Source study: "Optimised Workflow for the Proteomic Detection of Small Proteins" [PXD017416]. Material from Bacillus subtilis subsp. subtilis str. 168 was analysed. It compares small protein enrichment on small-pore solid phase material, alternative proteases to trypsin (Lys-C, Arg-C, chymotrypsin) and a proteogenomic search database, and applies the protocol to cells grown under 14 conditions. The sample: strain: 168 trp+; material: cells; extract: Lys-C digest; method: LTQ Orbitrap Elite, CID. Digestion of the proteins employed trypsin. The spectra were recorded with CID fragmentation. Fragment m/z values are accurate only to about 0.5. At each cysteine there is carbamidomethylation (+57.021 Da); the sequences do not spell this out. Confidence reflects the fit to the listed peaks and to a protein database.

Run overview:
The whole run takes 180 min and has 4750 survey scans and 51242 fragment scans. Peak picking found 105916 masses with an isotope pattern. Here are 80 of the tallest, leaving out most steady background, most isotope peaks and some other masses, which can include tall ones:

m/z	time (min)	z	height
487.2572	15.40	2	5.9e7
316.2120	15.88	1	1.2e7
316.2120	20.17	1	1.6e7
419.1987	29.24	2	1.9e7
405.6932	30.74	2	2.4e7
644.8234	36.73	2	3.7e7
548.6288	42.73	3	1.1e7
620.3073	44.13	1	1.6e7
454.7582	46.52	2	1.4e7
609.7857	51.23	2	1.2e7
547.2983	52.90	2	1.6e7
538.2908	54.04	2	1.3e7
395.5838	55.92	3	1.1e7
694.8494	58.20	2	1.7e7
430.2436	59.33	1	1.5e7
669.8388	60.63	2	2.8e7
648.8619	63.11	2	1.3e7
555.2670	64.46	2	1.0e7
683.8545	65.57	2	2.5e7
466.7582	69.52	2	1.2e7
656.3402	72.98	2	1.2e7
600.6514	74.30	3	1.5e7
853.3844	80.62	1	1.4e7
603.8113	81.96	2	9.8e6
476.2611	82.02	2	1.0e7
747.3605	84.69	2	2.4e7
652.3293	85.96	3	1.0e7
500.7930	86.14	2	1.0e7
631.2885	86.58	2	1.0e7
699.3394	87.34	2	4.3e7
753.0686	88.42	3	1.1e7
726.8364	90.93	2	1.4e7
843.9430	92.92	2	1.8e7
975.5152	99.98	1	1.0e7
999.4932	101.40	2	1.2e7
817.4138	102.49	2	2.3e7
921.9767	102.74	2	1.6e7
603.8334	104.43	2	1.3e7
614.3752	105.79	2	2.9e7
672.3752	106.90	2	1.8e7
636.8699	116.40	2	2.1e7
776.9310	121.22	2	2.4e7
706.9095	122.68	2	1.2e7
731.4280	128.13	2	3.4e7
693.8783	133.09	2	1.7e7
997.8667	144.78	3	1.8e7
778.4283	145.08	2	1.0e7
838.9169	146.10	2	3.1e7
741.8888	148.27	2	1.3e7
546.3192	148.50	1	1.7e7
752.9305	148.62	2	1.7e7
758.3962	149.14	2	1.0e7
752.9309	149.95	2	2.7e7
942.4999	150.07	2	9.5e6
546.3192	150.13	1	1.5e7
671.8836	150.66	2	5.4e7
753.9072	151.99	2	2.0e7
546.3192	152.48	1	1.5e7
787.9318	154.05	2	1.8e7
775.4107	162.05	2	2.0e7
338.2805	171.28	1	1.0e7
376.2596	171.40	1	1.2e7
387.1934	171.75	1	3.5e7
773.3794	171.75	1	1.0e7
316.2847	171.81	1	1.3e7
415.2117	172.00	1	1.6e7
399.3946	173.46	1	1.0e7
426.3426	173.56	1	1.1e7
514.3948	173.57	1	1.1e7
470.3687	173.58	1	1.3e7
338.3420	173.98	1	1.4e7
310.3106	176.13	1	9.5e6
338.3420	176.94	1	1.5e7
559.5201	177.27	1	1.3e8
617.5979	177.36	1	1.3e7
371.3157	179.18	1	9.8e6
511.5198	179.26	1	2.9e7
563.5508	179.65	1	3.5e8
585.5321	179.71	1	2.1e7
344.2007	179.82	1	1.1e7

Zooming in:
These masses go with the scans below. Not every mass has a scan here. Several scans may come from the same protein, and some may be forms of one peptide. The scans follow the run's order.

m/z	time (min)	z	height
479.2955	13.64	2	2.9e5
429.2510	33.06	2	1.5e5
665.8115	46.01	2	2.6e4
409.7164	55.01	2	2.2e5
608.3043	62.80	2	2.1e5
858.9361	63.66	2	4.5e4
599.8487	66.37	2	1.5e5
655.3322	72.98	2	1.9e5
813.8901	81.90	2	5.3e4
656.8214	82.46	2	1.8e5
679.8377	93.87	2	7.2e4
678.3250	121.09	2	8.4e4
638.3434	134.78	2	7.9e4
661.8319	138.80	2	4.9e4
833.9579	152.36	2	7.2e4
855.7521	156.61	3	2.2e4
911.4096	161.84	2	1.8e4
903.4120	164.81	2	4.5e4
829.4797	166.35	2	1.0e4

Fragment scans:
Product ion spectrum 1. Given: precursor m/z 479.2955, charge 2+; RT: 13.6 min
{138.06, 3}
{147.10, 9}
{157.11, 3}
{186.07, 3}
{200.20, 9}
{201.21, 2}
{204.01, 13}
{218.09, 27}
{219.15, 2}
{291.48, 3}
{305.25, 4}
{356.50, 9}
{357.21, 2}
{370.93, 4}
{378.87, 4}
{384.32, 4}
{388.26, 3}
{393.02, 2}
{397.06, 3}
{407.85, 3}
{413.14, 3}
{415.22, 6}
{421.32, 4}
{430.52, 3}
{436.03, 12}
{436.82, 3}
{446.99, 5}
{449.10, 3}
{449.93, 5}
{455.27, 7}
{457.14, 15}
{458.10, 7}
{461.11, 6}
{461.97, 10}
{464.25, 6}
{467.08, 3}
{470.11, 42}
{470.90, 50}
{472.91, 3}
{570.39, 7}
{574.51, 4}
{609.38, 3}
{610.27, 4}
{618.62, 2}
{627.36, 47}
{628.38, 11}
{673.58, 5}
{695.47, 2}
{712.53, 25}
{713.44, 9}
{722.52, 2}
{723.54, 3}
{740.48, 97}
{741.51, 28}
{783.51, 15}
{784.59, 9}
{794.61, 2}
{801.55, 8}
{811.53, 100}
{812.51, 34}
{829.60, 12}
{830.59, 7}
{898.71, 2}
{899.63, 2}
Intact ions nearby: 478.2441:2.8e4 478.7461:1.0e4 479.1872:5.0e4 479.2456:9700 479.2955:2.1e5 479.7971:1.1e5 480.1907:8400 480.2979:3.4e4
Fragment annotation:
y1 +K 147.10
y2 +A 218.09
y4 +GI 388.26
y6 +VS 574.51
y7 +V 673.58
y8 +Q 801.55
b3 +RQV 384.32
b5 +VS 570.39
b6 +G 627.36
b7 +I 740.48
b8 +A 811.53
y2-H2O 200.20
b6-H2O 609.38
b6-NH3 610.27
b7-H2O 722.52
y8-H2O or a8 783.51
p-H2O++ 470.11
b6 13C 628.38
b7 13C 741.51
b8 13C 812.51
Leading candidate: RQVVSGIAK, confident
Source protein: Methionine--tRNA ligase (metG, P37465)

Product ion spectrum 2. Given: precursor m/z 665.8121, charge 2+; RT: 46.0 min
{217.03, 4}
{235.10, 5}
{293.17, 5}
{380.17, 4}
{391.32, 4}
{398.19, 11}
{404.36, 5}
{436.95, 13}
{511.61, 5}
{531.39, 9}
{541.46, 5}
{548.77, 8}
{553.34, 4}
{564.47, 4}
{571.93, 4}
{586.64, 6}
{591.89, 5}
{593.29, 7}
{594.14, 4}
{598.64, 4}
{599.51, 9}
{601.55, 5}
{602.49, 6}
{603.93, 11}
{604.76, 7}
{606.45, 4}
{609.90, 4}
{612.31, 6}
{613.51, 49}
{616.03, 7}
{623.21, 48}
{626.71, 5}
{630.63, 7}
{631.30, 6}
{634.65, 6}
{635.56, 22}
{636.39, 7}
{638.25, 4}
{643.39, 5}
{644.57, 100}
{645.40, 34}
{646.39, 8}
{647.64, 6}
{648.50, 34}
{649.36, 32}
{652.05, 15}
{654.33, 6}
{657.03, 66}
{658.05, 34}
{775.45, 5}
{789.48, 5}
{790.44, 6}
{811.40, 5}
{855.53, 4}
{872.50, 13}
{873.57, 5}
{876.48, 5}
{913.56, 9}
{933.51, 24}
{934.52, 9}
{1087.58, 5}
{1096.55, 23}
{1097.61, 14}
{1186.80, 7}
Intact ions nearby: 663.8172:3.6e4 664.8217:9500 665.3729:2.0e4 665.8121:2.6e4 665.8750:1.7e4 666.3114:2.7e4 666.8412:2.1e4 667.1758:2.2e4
Fragment annotation:
y2 +ES 235.10
y3 +Y 398.19
y7 811.40
b3 +KYV 391.32
b8 933.51
b9 +Y 1096.55
b10++ +E 613.51
y2-H2O 217.03
y3-H2O 380.17
b5-H2O 631.30
p-H2O++ 657.03
b8 13C 934.52
b9 13C 1097.61
Leading candidate: KYVEENGLYES, confident
Source protein: Nicotinate-nucleotide adenylyltransferase (nadD, P54455)

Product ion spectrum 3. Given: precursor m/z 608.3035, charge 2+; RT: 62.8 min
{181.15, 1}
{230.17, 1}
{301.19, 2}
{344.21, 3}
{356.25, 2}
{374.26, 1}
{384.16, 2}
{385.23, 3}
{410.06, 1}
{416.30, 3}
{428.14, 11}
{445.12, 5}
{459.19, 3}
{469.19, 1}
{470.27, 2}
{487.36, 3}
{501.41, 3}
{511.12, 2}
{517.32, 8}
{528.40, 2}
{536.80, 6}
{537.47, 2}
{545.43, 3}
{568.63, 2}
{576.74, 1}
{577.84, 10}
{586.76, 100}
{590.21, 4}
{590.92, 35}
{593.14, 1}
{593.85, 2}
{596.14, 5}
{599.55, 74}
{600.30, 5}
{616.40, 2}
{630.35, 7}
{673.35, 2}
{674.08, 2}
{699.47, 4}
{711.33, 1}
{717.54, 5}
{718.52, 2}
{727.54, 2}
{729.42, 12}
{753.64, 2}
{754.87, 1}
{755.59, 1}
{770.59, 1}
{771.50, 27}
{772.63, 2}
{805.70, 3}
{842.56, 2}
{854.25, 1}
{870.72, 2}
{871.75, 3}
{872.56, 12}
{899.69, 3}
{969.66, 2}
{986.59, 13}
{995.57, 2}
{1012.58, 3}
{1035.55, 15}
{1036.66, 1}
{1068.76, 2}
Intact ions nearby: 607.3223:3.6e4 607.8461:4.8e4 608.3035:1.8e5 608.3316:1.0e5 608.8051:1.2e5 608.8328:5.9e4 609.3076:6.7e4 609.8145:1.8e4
Fragment annotation:
y4 416.30
y5 +E 545.43
y7 +PE 771.50
y8 +T 872.56
y9 +Y 1035.55
b2 +[+43.0058]-HY 344.21
b3 +T 445.12
b8 1012.58
y5-NH3 528.40
y8-H2O++ or b3-NH3 428.14
p-H2O++ 599.55
y7 13C 772.63
y9 13C 1036.66
Leading candidate: [+43.0058]-HYTPEELVGK, fairly confident
Source protein: Methionine--tRNA ligase (metG, P37465)

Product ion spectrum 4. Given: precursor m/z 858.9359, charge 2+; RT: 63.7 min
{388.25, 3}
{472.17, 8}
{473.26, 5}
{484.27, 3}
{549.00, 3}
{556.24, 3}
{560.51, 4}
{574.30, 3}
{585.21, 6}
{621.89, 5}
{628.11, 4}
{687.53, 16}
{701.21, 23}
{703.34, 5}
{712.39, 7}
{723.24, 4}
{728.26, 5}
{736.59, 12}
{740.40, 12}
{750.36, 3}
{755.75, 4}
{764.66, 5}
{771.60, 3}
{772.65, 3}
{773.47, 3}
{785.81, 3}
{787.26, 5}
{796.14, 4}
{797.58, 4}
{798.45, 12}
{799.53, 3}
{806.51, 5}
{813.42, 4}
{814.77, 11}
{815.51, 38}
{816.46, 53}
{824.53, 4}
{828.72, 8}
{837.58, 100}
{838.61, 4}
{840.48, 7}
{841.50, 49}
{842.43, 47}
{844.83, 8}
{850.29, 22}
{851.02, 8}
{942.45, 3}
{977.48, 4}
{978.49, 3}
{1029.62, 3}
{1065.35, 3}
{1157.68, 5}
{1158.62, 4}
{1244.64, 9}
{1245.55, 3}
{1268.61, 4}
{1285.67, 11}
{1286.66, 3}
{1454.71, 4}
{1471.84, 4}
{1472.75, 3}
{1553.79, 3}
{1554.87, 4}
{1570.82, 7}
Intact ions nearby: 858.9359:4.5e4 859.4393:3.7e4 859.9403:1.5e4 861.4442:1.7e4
Fragment annotation:
y4 560.51
y8 977.48
y11 +PGI 1244.64
y12++ +R 701.21
b4 473.26
b7 +PGI 740.40
b8 +T 841.50
b9 +T 942.45
b10 +S 1029.62
b11 +Q 1157.68
b12 +Q 1285.67
b13 +W 1471.84
b13++ 736.59
b14 +V 1570.82
y14-H2O 1554.87
b8-NH3 824.53
b12-NH3 1268.61
b13-NH3 1454.71
b14-NH3 1553.79
a7 712.39
p-H2O++ 850.29
b11 13C 1158.62
y11 13C 1245.55
b12 13C 1286.66
b13 13C 1472.75
Leading candidate: [+43.0058]-TGDRPGITTSQQWVK, fairly confident
Source protein: Ribosome biogenesis GTPase A (rbgA, O31743)

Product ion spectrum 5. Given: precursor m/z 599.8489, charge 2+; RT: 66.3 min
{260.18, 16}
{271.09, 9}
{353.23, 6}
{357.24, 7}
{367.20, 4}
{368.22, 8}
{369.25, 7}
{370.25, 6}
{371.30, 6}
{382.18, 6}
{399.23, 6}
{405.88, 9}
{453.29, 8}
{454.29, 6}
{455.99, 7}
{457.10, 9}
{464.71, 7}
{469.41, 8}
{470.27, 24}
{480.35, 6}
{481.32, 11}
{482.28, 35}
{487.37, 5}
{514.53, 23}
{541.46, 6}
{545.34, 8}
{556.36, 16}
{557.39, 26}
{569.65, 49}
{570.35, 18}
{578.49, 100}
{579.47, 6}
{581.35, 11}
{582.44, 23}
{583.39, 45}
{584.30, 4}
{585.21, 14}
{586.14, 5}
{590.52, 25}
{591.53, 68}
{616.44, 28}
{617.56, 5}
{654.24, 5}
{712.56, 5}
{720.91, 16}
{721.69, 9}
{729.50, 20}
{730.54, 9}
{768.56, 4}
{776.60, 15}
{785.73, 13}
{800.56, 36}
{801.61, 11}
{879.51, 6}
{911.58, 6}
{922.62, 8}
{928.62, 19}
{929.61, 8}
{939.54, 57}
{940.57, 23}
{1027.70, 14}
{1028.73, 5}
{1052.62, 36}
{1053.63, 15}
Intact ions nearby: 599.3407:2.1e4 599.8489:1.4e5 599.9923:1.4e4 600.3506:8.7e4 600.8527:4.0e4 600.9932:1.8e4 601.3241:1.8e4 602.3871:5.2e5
Fragment annotation:
y2 +IK 260.18
y4 +RE 545.34
y5 +A 616.44
y6 +I 729.50
y7 +A 800.56
y8 +Q 928.62
y9 +V 1027.70
y9++ 514.53
b2 +[+43.0058]-QV 271.09
b3 +Q 399.23
b4 +A 470.27
b5 +I 583.39
b7++ +AR 405.88
b8 +E 939.54
b9 +I 1052.62
y6-NH3 712.56
b3-NH3 382.18
b4-NH3 453.29
b5 13C 584.30
y5 13C 617.56
y6 13C 730.54
y7 13C 801.61
y8 13C 929.61
b8 13C 940.57
y9 13C 1028.73
b9 13C 1053.63
Leading candidate: [+43.0058]-QVQAIAREIK, fairly confident
Source protein: Ribosomal silencing factor RsfS (rsfS, P54457)

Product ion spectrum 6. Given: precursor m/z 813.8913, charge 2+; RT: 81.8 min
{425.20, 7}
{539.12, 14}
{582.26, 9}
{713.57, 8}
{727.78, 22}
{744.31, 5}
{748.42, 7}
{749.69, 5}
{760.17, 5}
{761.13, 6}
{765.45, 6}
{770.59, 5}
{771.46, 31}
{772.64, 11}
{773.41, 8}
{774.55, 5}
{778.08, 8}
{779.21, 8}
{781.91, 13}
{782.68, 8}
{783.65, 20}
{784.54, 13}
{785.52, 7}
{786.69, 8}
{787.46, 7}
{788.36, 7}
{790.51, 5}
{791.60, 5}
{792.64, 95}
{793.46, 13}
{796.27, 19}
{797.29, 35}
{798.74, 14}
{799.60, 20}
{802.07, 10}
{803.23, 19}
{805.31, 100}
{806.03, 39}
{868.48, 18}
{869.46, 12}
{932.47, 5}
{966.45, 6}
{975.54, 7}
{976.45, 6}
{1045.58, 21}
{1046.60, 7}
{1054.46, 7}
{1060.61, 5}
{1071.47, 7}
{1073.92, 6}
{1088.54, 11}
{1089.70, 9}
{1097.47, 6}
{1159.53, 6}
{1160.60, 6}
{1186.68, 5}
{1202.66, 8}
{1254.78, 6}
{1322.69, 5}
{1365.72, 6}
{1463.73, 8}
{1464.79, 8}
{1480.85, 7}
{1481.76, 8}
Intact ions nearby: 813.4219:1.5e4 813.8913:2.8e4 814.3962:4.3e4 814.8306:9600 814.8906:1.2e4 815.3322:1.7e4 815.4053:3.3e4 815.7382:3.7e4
Fragment annotation:
y3 +YDK 425.20
y4 +N 539.12
y6 +LI 765.45
y9 +SGG 966.45
y10 +M 1097.47
b9 975.54
b10 +I 1088.54
b11 +N 1202.66
b12 +Y 1365.72
b10-NH3 1071.47
b13-NH3 1463.73
b10 13C 1089.70
b13-NH3 13C 1464.79
Leading candidate: [+43.0058]-RGCLMSGGLINYDK, leaning
Source protein: Ribosome biogenesis GTPase A (rbgA, O31743), if the peptide is right

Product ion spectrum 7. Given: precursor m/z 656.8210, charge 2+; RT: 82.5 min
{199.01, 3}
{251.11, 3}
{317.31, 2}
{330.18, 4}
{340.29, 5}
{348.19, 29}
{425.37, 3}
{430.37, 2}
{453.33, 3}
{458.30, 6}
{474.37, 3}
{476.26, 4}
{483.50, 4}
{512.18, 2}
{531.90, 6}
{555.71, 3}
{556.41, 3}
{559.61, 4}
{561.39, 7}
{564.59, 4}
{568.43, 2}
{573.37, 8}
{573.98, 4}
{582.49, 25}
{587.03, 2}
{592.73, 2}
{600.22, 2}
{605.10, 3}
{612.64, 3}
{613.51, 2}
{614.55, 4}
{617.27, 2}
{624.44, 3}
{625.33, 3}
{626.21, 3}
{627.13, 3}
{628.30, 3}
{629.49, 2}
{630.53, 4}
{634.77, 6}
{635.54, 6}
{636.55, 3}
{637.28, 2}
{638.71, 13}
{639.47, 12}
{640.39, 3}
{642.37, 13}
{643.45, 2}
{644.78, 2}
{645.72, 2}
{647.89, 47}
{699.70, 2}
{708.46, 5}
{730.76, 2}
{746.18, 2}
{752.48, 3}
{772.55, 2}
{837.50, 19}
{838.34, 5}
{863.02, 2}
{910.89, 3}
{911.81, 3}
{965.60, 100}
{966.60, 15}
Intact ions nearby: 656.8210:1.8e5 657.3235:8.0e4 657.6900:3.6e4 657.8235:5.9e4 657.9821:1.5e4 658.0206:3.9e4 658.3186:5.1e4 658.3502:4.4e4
Fragment annotation:
y2 +TM 251.11
y3 +P 348.19
y4 +Q 476.26
y6 +FE 752.48
b4 474.37
b5 +S 561.39
b6 +F 708.46
b7 +E 837.50
b8 +Q 965.60
b10++ +PT 582.49
y3-H2O 330.18
y4-H2O 458.30
p-H2O++ 647.89
b7 13C 838.34
b8 13C 966.60
Leading candidate: FGRLSFEQPTM, confident
Source protein: Ribosome biogenesis GTPase A (rbgA, O31743)

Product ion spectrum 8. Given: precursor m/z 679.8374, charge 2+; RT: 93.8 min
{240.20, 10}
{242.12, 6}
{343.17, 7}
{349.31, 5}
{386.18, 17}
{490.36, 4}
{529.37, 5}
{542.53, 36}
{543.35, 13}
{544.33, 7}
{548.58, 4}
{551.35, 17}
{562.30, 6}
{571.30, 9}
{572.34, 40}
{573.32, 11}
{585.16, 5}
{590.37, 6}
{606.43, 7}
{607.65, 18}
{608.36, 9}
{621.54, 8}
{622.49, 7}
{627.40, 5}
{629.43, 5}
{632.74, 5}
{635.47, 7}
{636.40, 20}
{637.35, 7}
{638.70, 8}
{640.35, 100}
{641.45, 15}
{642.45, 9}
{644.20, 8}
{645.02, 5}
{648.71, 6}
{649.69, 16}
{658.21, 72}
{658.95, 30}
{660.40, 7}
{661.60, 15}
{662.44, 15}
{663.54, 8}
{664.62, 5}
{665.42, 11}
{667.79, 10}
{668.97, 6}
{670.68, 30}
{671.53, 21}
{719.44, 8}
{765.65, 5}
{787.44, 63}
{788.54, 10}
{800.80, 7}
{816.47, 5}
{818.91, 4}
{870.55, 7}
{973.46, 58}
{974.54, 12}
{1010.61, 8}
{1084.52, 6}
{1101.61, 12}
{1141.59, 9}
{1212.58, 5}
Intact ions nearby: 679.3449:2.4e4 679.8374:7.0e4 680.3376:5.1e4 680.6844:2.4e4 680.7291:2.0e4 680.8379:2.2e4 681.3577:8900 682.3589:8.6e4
Fragment annotation:
y3 +MAK 349.31
y5 +GH 543.35
y6 +P 640.35
y7 +F 787.44
y8 +W 973.46
y9 +Q 1101.61
y9++ 551.35
b3 +[+43.0058]-TIQ 386.18
b4 +W 572.34
b5 +F 719.44
b6 +P 816.47
b8 +GH 1010.61
b9 +M 1141.59
b9++ 571.30
b10 +A 1212.58
y9-NH3 1084.52
b2-H2O 240.20
p-H2O++ 670.68
b4 13C 573.32
y6 13C 641.45
y7 13C 788.54
y8 13C 974.54
Leading candidate: [+43.0058]-TIQWFPGHMAK, fairly confident
Source protein: Ribosome biogenesis GTPase A (rbgA, O31743)

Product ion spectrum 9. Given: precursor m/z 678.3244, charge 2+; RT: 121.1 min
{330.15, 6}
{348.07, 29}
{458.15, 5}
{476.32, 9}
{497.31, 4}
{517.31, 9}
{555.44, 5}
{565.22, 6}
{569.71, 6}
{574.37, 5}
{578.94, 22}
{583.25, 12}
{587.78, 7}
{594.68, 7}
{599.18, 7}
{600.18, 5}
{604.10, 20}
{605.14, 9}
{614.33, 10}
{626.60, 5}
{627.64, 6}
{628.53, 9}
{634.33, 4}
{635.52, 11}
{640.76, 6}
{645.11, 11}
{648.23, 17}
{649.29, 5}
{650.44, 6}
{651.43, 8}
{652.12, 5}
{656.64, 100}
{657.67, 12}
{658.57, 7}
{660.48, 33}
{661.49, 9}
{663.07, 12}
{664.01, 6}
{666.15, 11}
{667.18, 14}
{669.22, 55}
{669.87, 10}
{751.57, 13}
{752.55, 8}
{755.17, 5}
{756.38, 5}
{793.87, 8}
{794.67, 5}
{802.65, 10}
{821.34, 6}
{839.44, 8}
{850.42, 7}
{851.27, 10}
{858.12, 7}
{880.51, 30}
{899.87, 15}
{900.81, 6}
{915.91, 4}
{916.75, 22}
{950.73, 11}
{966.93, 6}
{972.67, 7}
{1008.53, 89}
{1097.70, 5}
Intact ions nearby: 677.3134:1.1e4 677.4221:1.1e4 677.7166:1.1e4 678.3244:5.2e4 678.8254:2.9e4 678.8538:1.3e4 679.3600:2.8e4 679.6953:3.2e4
Relative to scan 7, this peptide measures about 43.01 Da heavier. Shared peaks include that scan's y3 and y4. Moved by the same mass: that scan's b4 to 517.31, b6 to 751.57, b7 to 880.51, b8 to 1008.53.
Fragment annotation:
y3 +PTM 348.07
y4 +Q 476.32
y7 +SFE 839.44
y10++ +GRL 583.25
b4 517.31
b6 +SF 751.57
b7 +E 880.51
b8 +Q 1008.53
y3-H2O 330.15
y4-H2O 458.15
y7-H2O 821.34
b10++ or b5 604.10
p-H2O++ 669.22
Leading candidate: [+43.0058]-FGRLSFEQPTM, leaning
Source protein: Ribosome biogenesis GTPase A (rbgA, O31743), if the peptide is right

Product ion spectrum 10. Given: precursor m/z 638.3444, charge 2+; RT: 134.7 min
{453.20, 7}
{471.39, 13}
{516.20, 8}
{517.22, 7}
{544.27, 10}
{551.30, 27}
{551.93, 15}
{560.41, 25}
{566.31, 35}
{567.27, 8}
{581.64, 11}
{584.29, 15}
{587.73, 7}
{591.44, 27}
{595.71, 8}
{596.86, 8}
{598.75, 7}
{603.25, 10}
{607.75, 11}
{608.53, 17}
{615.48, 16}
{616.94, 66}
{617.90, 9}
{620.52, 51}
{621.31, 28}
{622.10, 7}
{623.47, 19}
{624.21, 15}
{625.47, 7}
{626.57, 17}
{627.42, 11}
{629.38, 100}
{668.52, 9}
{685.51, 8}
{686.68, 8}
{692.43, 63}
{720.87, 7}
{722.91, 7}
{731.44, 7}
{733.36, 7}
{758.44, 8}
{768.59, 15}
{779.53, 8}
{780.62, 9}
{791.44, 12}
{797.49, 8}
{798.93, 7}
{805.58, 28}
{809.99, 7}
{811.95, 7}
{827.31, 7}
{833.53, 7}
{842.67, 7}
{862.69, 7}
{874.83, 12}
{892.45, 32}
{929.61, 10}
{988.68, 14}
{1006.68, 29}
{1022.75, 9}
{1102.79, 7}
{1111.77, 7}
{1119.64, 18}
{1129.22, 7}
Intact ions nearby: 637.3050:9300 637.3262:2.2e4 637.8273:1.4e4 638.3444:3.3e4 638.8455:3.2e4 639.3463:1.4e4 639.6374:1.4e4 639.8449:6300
Fragment annotation:
y5 591.44
y6 +T 692.43
y7 +L 805.58
y8 +S 892.45
y9 +N 1006.68
y10 +L 1119.64
y10++ 560.41
b4 471.39
b5 +L 584.29
b6 +T 685.51
b8 +DE 929.61
b6-NH3 668.52
b10-H2O 1111.77
p-H2O++ 629.38
Leading candidate: [+43.0058]-LLNSLTDESLK, fairly confident
Source protein: Uncharacterized protein YrdA (yrdA, O07079)

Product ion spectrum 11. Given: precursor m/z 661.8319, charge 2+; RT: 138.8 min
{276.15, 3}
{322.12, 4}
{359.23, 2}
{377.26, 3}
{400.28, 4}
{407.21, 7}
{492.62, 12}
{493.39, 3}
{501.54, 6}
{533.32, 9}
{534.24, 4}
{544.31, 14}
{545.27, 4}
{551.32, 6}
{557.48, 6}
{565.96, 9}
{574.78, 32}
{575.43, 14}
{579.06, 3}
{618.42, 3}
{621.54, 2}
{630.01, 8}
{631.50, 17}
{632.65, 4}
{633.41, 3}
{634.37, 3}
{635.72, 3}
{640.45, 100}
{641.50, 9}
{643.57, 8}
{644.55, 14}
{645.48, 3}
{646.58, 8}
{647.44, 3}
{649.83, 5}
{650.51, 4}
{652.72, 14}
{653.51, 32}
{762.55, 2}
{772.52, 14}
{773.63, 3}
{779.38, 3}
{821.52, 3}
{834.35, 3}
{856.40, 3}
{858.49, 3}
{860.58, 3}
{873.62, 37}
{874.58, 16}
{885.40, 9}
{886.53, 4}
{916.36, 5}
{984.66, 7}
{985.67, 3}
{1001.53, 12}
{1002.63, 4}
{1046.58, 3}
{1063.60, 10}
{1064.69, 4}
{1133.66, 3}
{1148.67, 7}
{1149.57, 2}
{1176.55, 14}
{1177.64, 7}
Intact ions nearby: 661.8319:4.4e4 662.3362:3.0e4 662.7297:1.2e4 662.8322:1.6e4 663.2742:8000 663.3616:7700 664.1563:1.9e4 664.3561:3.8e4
Fragment annotation:
y3 +FLK 407.21
y4 +H 544.31
y6 +LD 772.52
y7 +T 873.62
y8 +Q 1001.53
y9++ +F 574.78
b2 +[+43.0058]-MF 322.12
b4 +QT 551.32
b6 +LD 779.38
b7 +H 916.36
b8 +F 1063.60
b9 +L 1176.55
y7-NH3 856.40
y9-H2O++ 565.96
b4-H2O 533.32
b8-NH3 1046.58
p-H2O++ 652.72
y4 13C 545.27
y6 13C 773.63
y7 13C 874.58
y8 13C 1002.63
b8 13C 1064.69
b9 13C 1177.64
Leading candidate: [+43.0058]-MFQTLDHFLK, fairly confident
Source protein: Uncharacterized protein YrdA (yrdA, O07079)

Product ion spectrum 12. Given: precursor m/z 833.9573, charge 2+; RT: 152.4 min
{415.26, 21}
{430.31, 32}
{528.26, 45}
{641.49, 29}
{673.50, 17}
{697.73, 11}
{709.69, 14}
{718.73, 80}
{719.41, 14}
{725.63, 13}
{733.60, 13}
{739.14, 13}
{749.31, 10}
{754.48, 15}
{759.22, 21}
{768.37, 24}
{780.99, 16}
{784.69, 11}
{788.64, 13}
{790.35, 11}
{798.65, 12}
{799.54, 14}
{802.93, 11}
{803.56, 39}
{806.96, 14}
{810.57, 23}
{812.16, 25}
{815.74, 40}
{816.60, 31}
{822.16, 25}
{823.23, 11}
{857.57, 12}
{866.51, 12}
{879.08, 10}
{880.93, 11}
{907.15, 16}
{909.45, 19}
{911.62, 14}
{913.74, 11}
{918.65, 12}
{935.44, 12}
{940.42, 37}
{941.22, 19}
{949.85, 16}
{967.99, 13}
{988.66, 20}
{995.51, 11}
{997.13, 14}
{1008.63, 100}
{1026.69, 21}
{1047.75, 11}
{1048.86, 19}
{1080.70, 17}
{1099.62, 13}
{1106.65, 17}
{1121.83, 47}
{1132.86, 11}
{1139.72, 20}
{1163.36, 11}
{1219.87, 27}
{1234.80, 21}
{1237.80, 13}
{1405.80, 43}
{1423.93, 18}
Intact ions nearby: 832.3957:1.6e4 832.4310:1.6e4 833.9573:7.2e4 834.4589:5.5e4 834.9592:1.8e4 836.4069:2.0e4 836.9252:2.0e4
Fragment annotation:
y3 +WPK 430.31
y7 810.57
y8 +T 911.62
y9 +D 1026.69
y10 +L 1139.72
b3 +[+43.0058]-ELE 415.26
b4 +L 528.26
b5 +L 641.49
b7 +DT 857.57
b11 1237.80
b12 +W 1423.93
y11-H2O 1234.80
b10-H2O 1106.65
b12-H2O 1405.80
Leading candidate: [+43.0058]-ELELLDTPGILWPK, fairly confident
Source protein: Ribosome biogenesis GTPase A (rbgA, O31743)

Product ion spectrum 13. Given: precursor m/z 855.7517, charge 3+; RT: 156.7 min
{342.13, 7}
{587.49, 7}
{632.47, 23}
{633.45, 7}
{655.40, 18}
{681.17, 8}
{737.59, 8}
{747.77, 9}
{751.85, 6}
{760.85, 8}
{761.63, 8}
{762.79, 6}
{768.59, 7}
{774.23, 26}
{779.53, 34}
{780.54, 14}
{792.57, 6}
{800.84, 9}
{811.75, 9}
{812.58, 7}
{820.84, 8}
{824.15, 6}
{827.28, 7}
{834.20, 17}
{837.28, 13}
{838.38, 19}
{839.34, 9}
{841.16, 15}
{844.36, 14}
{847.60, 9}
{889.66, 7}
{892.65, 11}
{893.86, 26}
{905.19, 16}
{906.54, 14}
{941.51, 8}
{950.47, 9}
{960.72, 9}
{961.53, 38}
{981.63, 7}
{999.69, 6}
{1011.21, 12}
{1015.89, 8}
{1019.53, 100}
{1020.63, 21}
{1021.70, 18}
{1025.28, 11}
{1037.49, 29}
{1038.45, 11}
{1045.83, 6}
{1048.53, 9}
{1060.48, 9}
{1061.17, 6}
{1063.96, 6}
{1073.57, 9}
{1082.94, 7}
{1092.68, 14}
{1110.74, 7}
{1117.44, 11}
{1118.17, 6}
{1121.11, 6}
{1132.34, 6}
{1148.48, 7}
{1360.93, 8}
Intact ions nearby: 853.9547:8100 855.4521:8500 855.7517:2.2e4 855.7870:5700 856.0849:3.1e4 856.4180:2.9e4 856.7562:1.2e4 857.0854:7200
Fragment annotation:
y6 632.47
y7 +F 779.53
y8 +L 892.65
y10 +AE 1092.68
y14++ 774.23
y19++ 1037.49
b7 906.54
b8 +I 1019.53
b11++ +PED 681.17
b12++ +I 737.59
b15++ +AEL 893.86
b17++ +FD 1025.28
b18++ +A 1060.48
b19++ +I 1117.44
y6 13C 633.45
y7 13C 780.54
b8 13C 1020.63
Leading candidate: [+43.0058]-ERYGLDEIPEDIAELFDAIGEK, leaning
Source protein: Ribosome biogenesis GTPase A (rbgA, O31743), if the peptide is right

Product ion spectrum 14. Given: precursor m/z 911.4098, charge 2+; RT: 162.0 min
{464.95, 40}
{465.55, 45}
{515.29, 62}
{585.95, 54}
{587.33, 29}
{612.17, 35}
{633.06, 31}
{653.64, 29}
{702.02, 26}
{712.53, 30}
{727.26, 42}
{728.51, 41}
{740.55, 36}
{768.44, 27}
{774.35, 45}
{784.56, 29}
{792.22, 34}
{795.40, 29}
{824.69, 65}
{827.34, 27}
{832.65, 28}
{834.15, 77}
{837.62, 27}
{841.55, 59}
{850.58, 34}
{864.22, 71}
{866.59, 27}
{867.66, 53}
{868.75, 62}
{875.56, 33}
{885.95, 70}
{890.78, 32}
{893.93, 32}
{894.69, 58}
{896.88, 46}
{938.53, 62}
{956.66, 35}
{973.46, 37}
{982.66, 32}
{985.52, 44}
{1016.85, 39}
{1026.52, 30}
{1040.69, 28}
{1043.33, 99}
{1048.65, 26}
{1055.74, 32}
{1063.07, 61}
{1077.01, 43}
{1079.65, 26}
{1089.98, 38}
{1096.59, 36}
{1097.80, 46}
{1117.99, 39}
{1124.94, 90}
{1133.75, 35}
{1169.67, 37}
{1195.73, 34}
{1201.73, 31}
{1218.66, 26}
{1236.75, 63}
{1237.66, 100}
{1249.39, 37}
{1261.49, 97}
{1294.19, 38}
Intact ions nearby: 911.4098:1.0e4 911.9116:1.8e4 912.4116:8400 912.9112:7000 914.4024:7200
Fragment annotation:
y5 612.17
y6 +D 727.26
y9 +ADL 1026.52
y11 +PL 1236.75
b4 515.29
b8 867.66
b9 +D 982.66
y11-H2O 1218.66
a7 768.44
Leading candidate: [+43.0058]-LWGDAPLADLDFGM[+15.9949]NQ, tentative
Source protein: Ribosomal silencing factor RsfS (rsfS, P54457), if the peptide is right

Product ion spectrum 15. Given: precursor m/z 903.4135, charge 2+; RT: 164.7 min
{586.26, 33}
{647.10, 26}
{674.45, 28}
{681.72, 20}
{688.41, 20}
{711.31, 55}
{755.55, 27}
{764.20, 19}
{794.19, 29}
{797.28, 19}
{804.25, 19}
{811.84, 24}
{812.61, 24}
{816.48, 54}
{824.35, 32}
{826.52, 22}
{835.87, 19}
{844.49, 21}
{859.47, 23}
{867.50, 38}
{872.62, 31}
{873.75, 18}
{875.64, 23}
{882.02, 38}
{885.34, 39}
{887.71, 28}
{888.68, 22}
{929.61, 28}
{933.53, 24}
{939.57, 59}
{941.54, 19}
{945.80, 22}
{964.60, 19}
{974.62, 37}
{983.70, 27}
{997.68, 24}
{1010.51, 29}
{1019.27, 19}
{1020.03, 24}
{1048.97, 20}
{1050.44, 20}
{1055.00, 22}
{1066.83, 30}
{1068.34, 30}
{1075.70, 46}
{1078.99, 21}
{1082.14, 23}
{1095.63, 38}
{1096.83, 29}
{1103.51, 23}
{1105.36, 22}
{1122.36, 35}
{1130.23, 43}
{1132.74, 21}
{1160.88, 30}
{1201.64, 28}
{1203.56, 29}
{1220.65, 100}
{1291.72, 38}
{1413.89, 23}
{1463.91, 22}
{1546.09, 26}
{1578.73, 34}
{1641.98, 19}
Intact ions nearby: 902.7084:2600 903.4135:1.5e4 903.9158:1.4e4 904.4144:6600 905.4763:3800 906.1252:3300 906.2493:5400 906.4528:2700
Fragment annotation:
y6 711.31
y7 +L 824.35
y8 +D 939.57
y9 +A 1010.51
y11 +PL 1220.65
y12 +A 1291.72
b5 586.26
b8 +PLA 867.50
b10 +DL 1095.63
b9-H2O 964.60
b10 13C 1096.83
Leading candidate: [+43.0058]-LWGDAPLADLDFGMNQ, fairly confident
Source protein: Ribosomal silencing factor RsfS (rsfS, P54457)

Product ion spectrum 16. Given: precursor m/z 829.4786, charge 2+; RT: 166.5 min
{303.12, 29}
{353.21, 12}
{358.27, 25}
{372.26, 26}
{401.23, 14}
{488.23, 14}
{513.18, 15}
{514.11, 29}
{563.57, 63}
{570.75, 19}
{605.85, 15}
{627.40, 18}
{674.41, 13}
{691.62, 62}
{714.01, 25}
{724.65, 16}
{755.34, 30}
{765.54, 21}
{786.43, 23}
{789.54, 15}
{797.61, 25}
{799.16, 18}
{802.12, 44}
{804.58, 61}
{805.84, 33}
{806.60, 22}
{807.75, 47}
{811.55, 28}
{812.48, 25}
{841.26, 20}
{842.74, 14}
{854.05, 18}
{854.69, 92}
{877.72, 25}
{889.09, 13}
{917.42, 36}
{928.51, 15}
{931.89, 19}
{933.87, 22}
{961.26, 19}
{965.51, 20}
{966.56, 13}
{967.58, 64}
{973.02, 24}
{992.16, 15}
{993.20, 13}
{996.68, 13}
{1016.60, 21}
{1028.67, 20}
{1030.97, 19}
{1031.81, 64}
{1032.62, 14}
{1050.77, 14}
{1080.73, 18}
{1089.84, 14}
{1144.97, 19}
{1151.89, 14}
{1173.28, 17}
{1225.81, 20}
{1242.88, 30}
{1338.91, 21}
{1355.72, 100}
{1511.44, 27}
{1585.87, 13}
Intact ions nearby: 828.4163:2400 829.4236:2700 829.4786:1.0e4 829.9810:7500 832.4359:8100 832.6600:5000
Fragment annotation:
y3 +GVK 303.12
y5 +FI 563.57
y6 +Q 691.62
y7 +I 804.58
y8 +L 917.42
y9 +N 1031.81
y10 +L 1144.97
b3 +[+43.0058]-LDE 401.23
b4 +L 514.11
b5 +L 627.40
b7 +NL 854.69
b8 +I 967.58
b10 +QF 1242.88
b11 +I 1355.72
y6-NH3 674.41
b10-NH3 1225.81
b11-NH3 1338.91
y9 13C 1032.62
Leading candidate: [+43.0058]-LDELLNLIQFIGVK, fairly confident
Source protein: Nicotinate-nucleotide adenylyltransferase (nadD, P54455)

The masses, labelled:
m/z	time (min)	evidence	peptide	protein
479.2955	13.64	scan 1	RQVVSGIAK	metG
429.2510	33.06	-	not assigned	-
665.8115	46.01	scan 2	KYVEENGLYES	nadD
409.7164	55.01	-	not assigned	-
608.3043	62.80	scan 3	[+43.0058]-HYTPEELVGK	metG
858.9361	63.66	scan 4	[+43.0058]-TGDRPGITTSQQWVK	rbgA
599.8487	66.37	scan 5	[+43.0058]-QVQAIAREIK	rsfS
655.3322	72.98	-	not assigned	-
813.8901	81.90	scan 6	[+43.0058]-RGCLMSGGLINYDK (uncertain)	rbgA, if the peptide is right
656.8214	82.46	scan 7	FGRLSFEQPTM	rbgA
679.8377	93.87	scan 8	[+43.0058]-TIQWFPGHMAK	rbgA
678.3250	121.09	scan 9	[+43.0058]-FGRLSFEQPTM (uncertain)	rbgA, if the peptide is right
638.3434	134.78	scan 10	[+43.0058]-LLNSLTDESLK	yrdA
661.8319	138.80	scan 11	[+43.0058]-MFQTLDHFLK	yrdA
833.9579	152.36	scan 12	[+43.0058]-ELELLDTPGILWPK	rbgA
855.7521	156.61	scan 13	[+43.0058]-ERYGLDEIPEDIAELFDAIGEK (uncertain)	rbgA, if the peptide is right
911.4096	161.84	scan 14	[+43.0058]-LWGDAPLADLDFGM[+15.9949]NQ (only a guess)	rsfS, if the peptide is right
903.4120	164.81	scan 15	[+43.0058]-LWGDAPLADLDFGMNQ	rsfS
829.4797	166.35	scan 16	[+43.0058]-LDELLNLIQFIGVK	nadD

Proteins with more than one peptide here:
- Scans 1 and 3: 2 peptides of Methionine--tRNA ligase (metG, P37465). These scans cover residues 599-617 of its 664 residues.
- Scans 2 and 16: 2 peptides of Nicotinate-nucleotide adenylyltransferase (nadD, P54455). These scans cover residues 119-132 and 179-189 of its 189 residues.
- Scans 4, 7, 8 and 12: 4 peptides of Ribosome biogenesis GTPase A (rbgA, O31743). These scans cover residues 2-12, 148-162, 166-179 and 272-282 of its 282 residues. Scans 6, 9 and 13 may belong here too.
- Scans 5 and 15: 2 peptides of Ribosomal silencing factor RsfS (rsfS, P54457). These scans cover residues 47-56 and 103-118 of its 118 residues. Scan 14 may belong here too.
- Scans 10 and 11: 2 peptides of Uncharacterized protein YrdA (yrdA, O07079). These scans cover residues 1-10 and 22-32 of its 167 residues.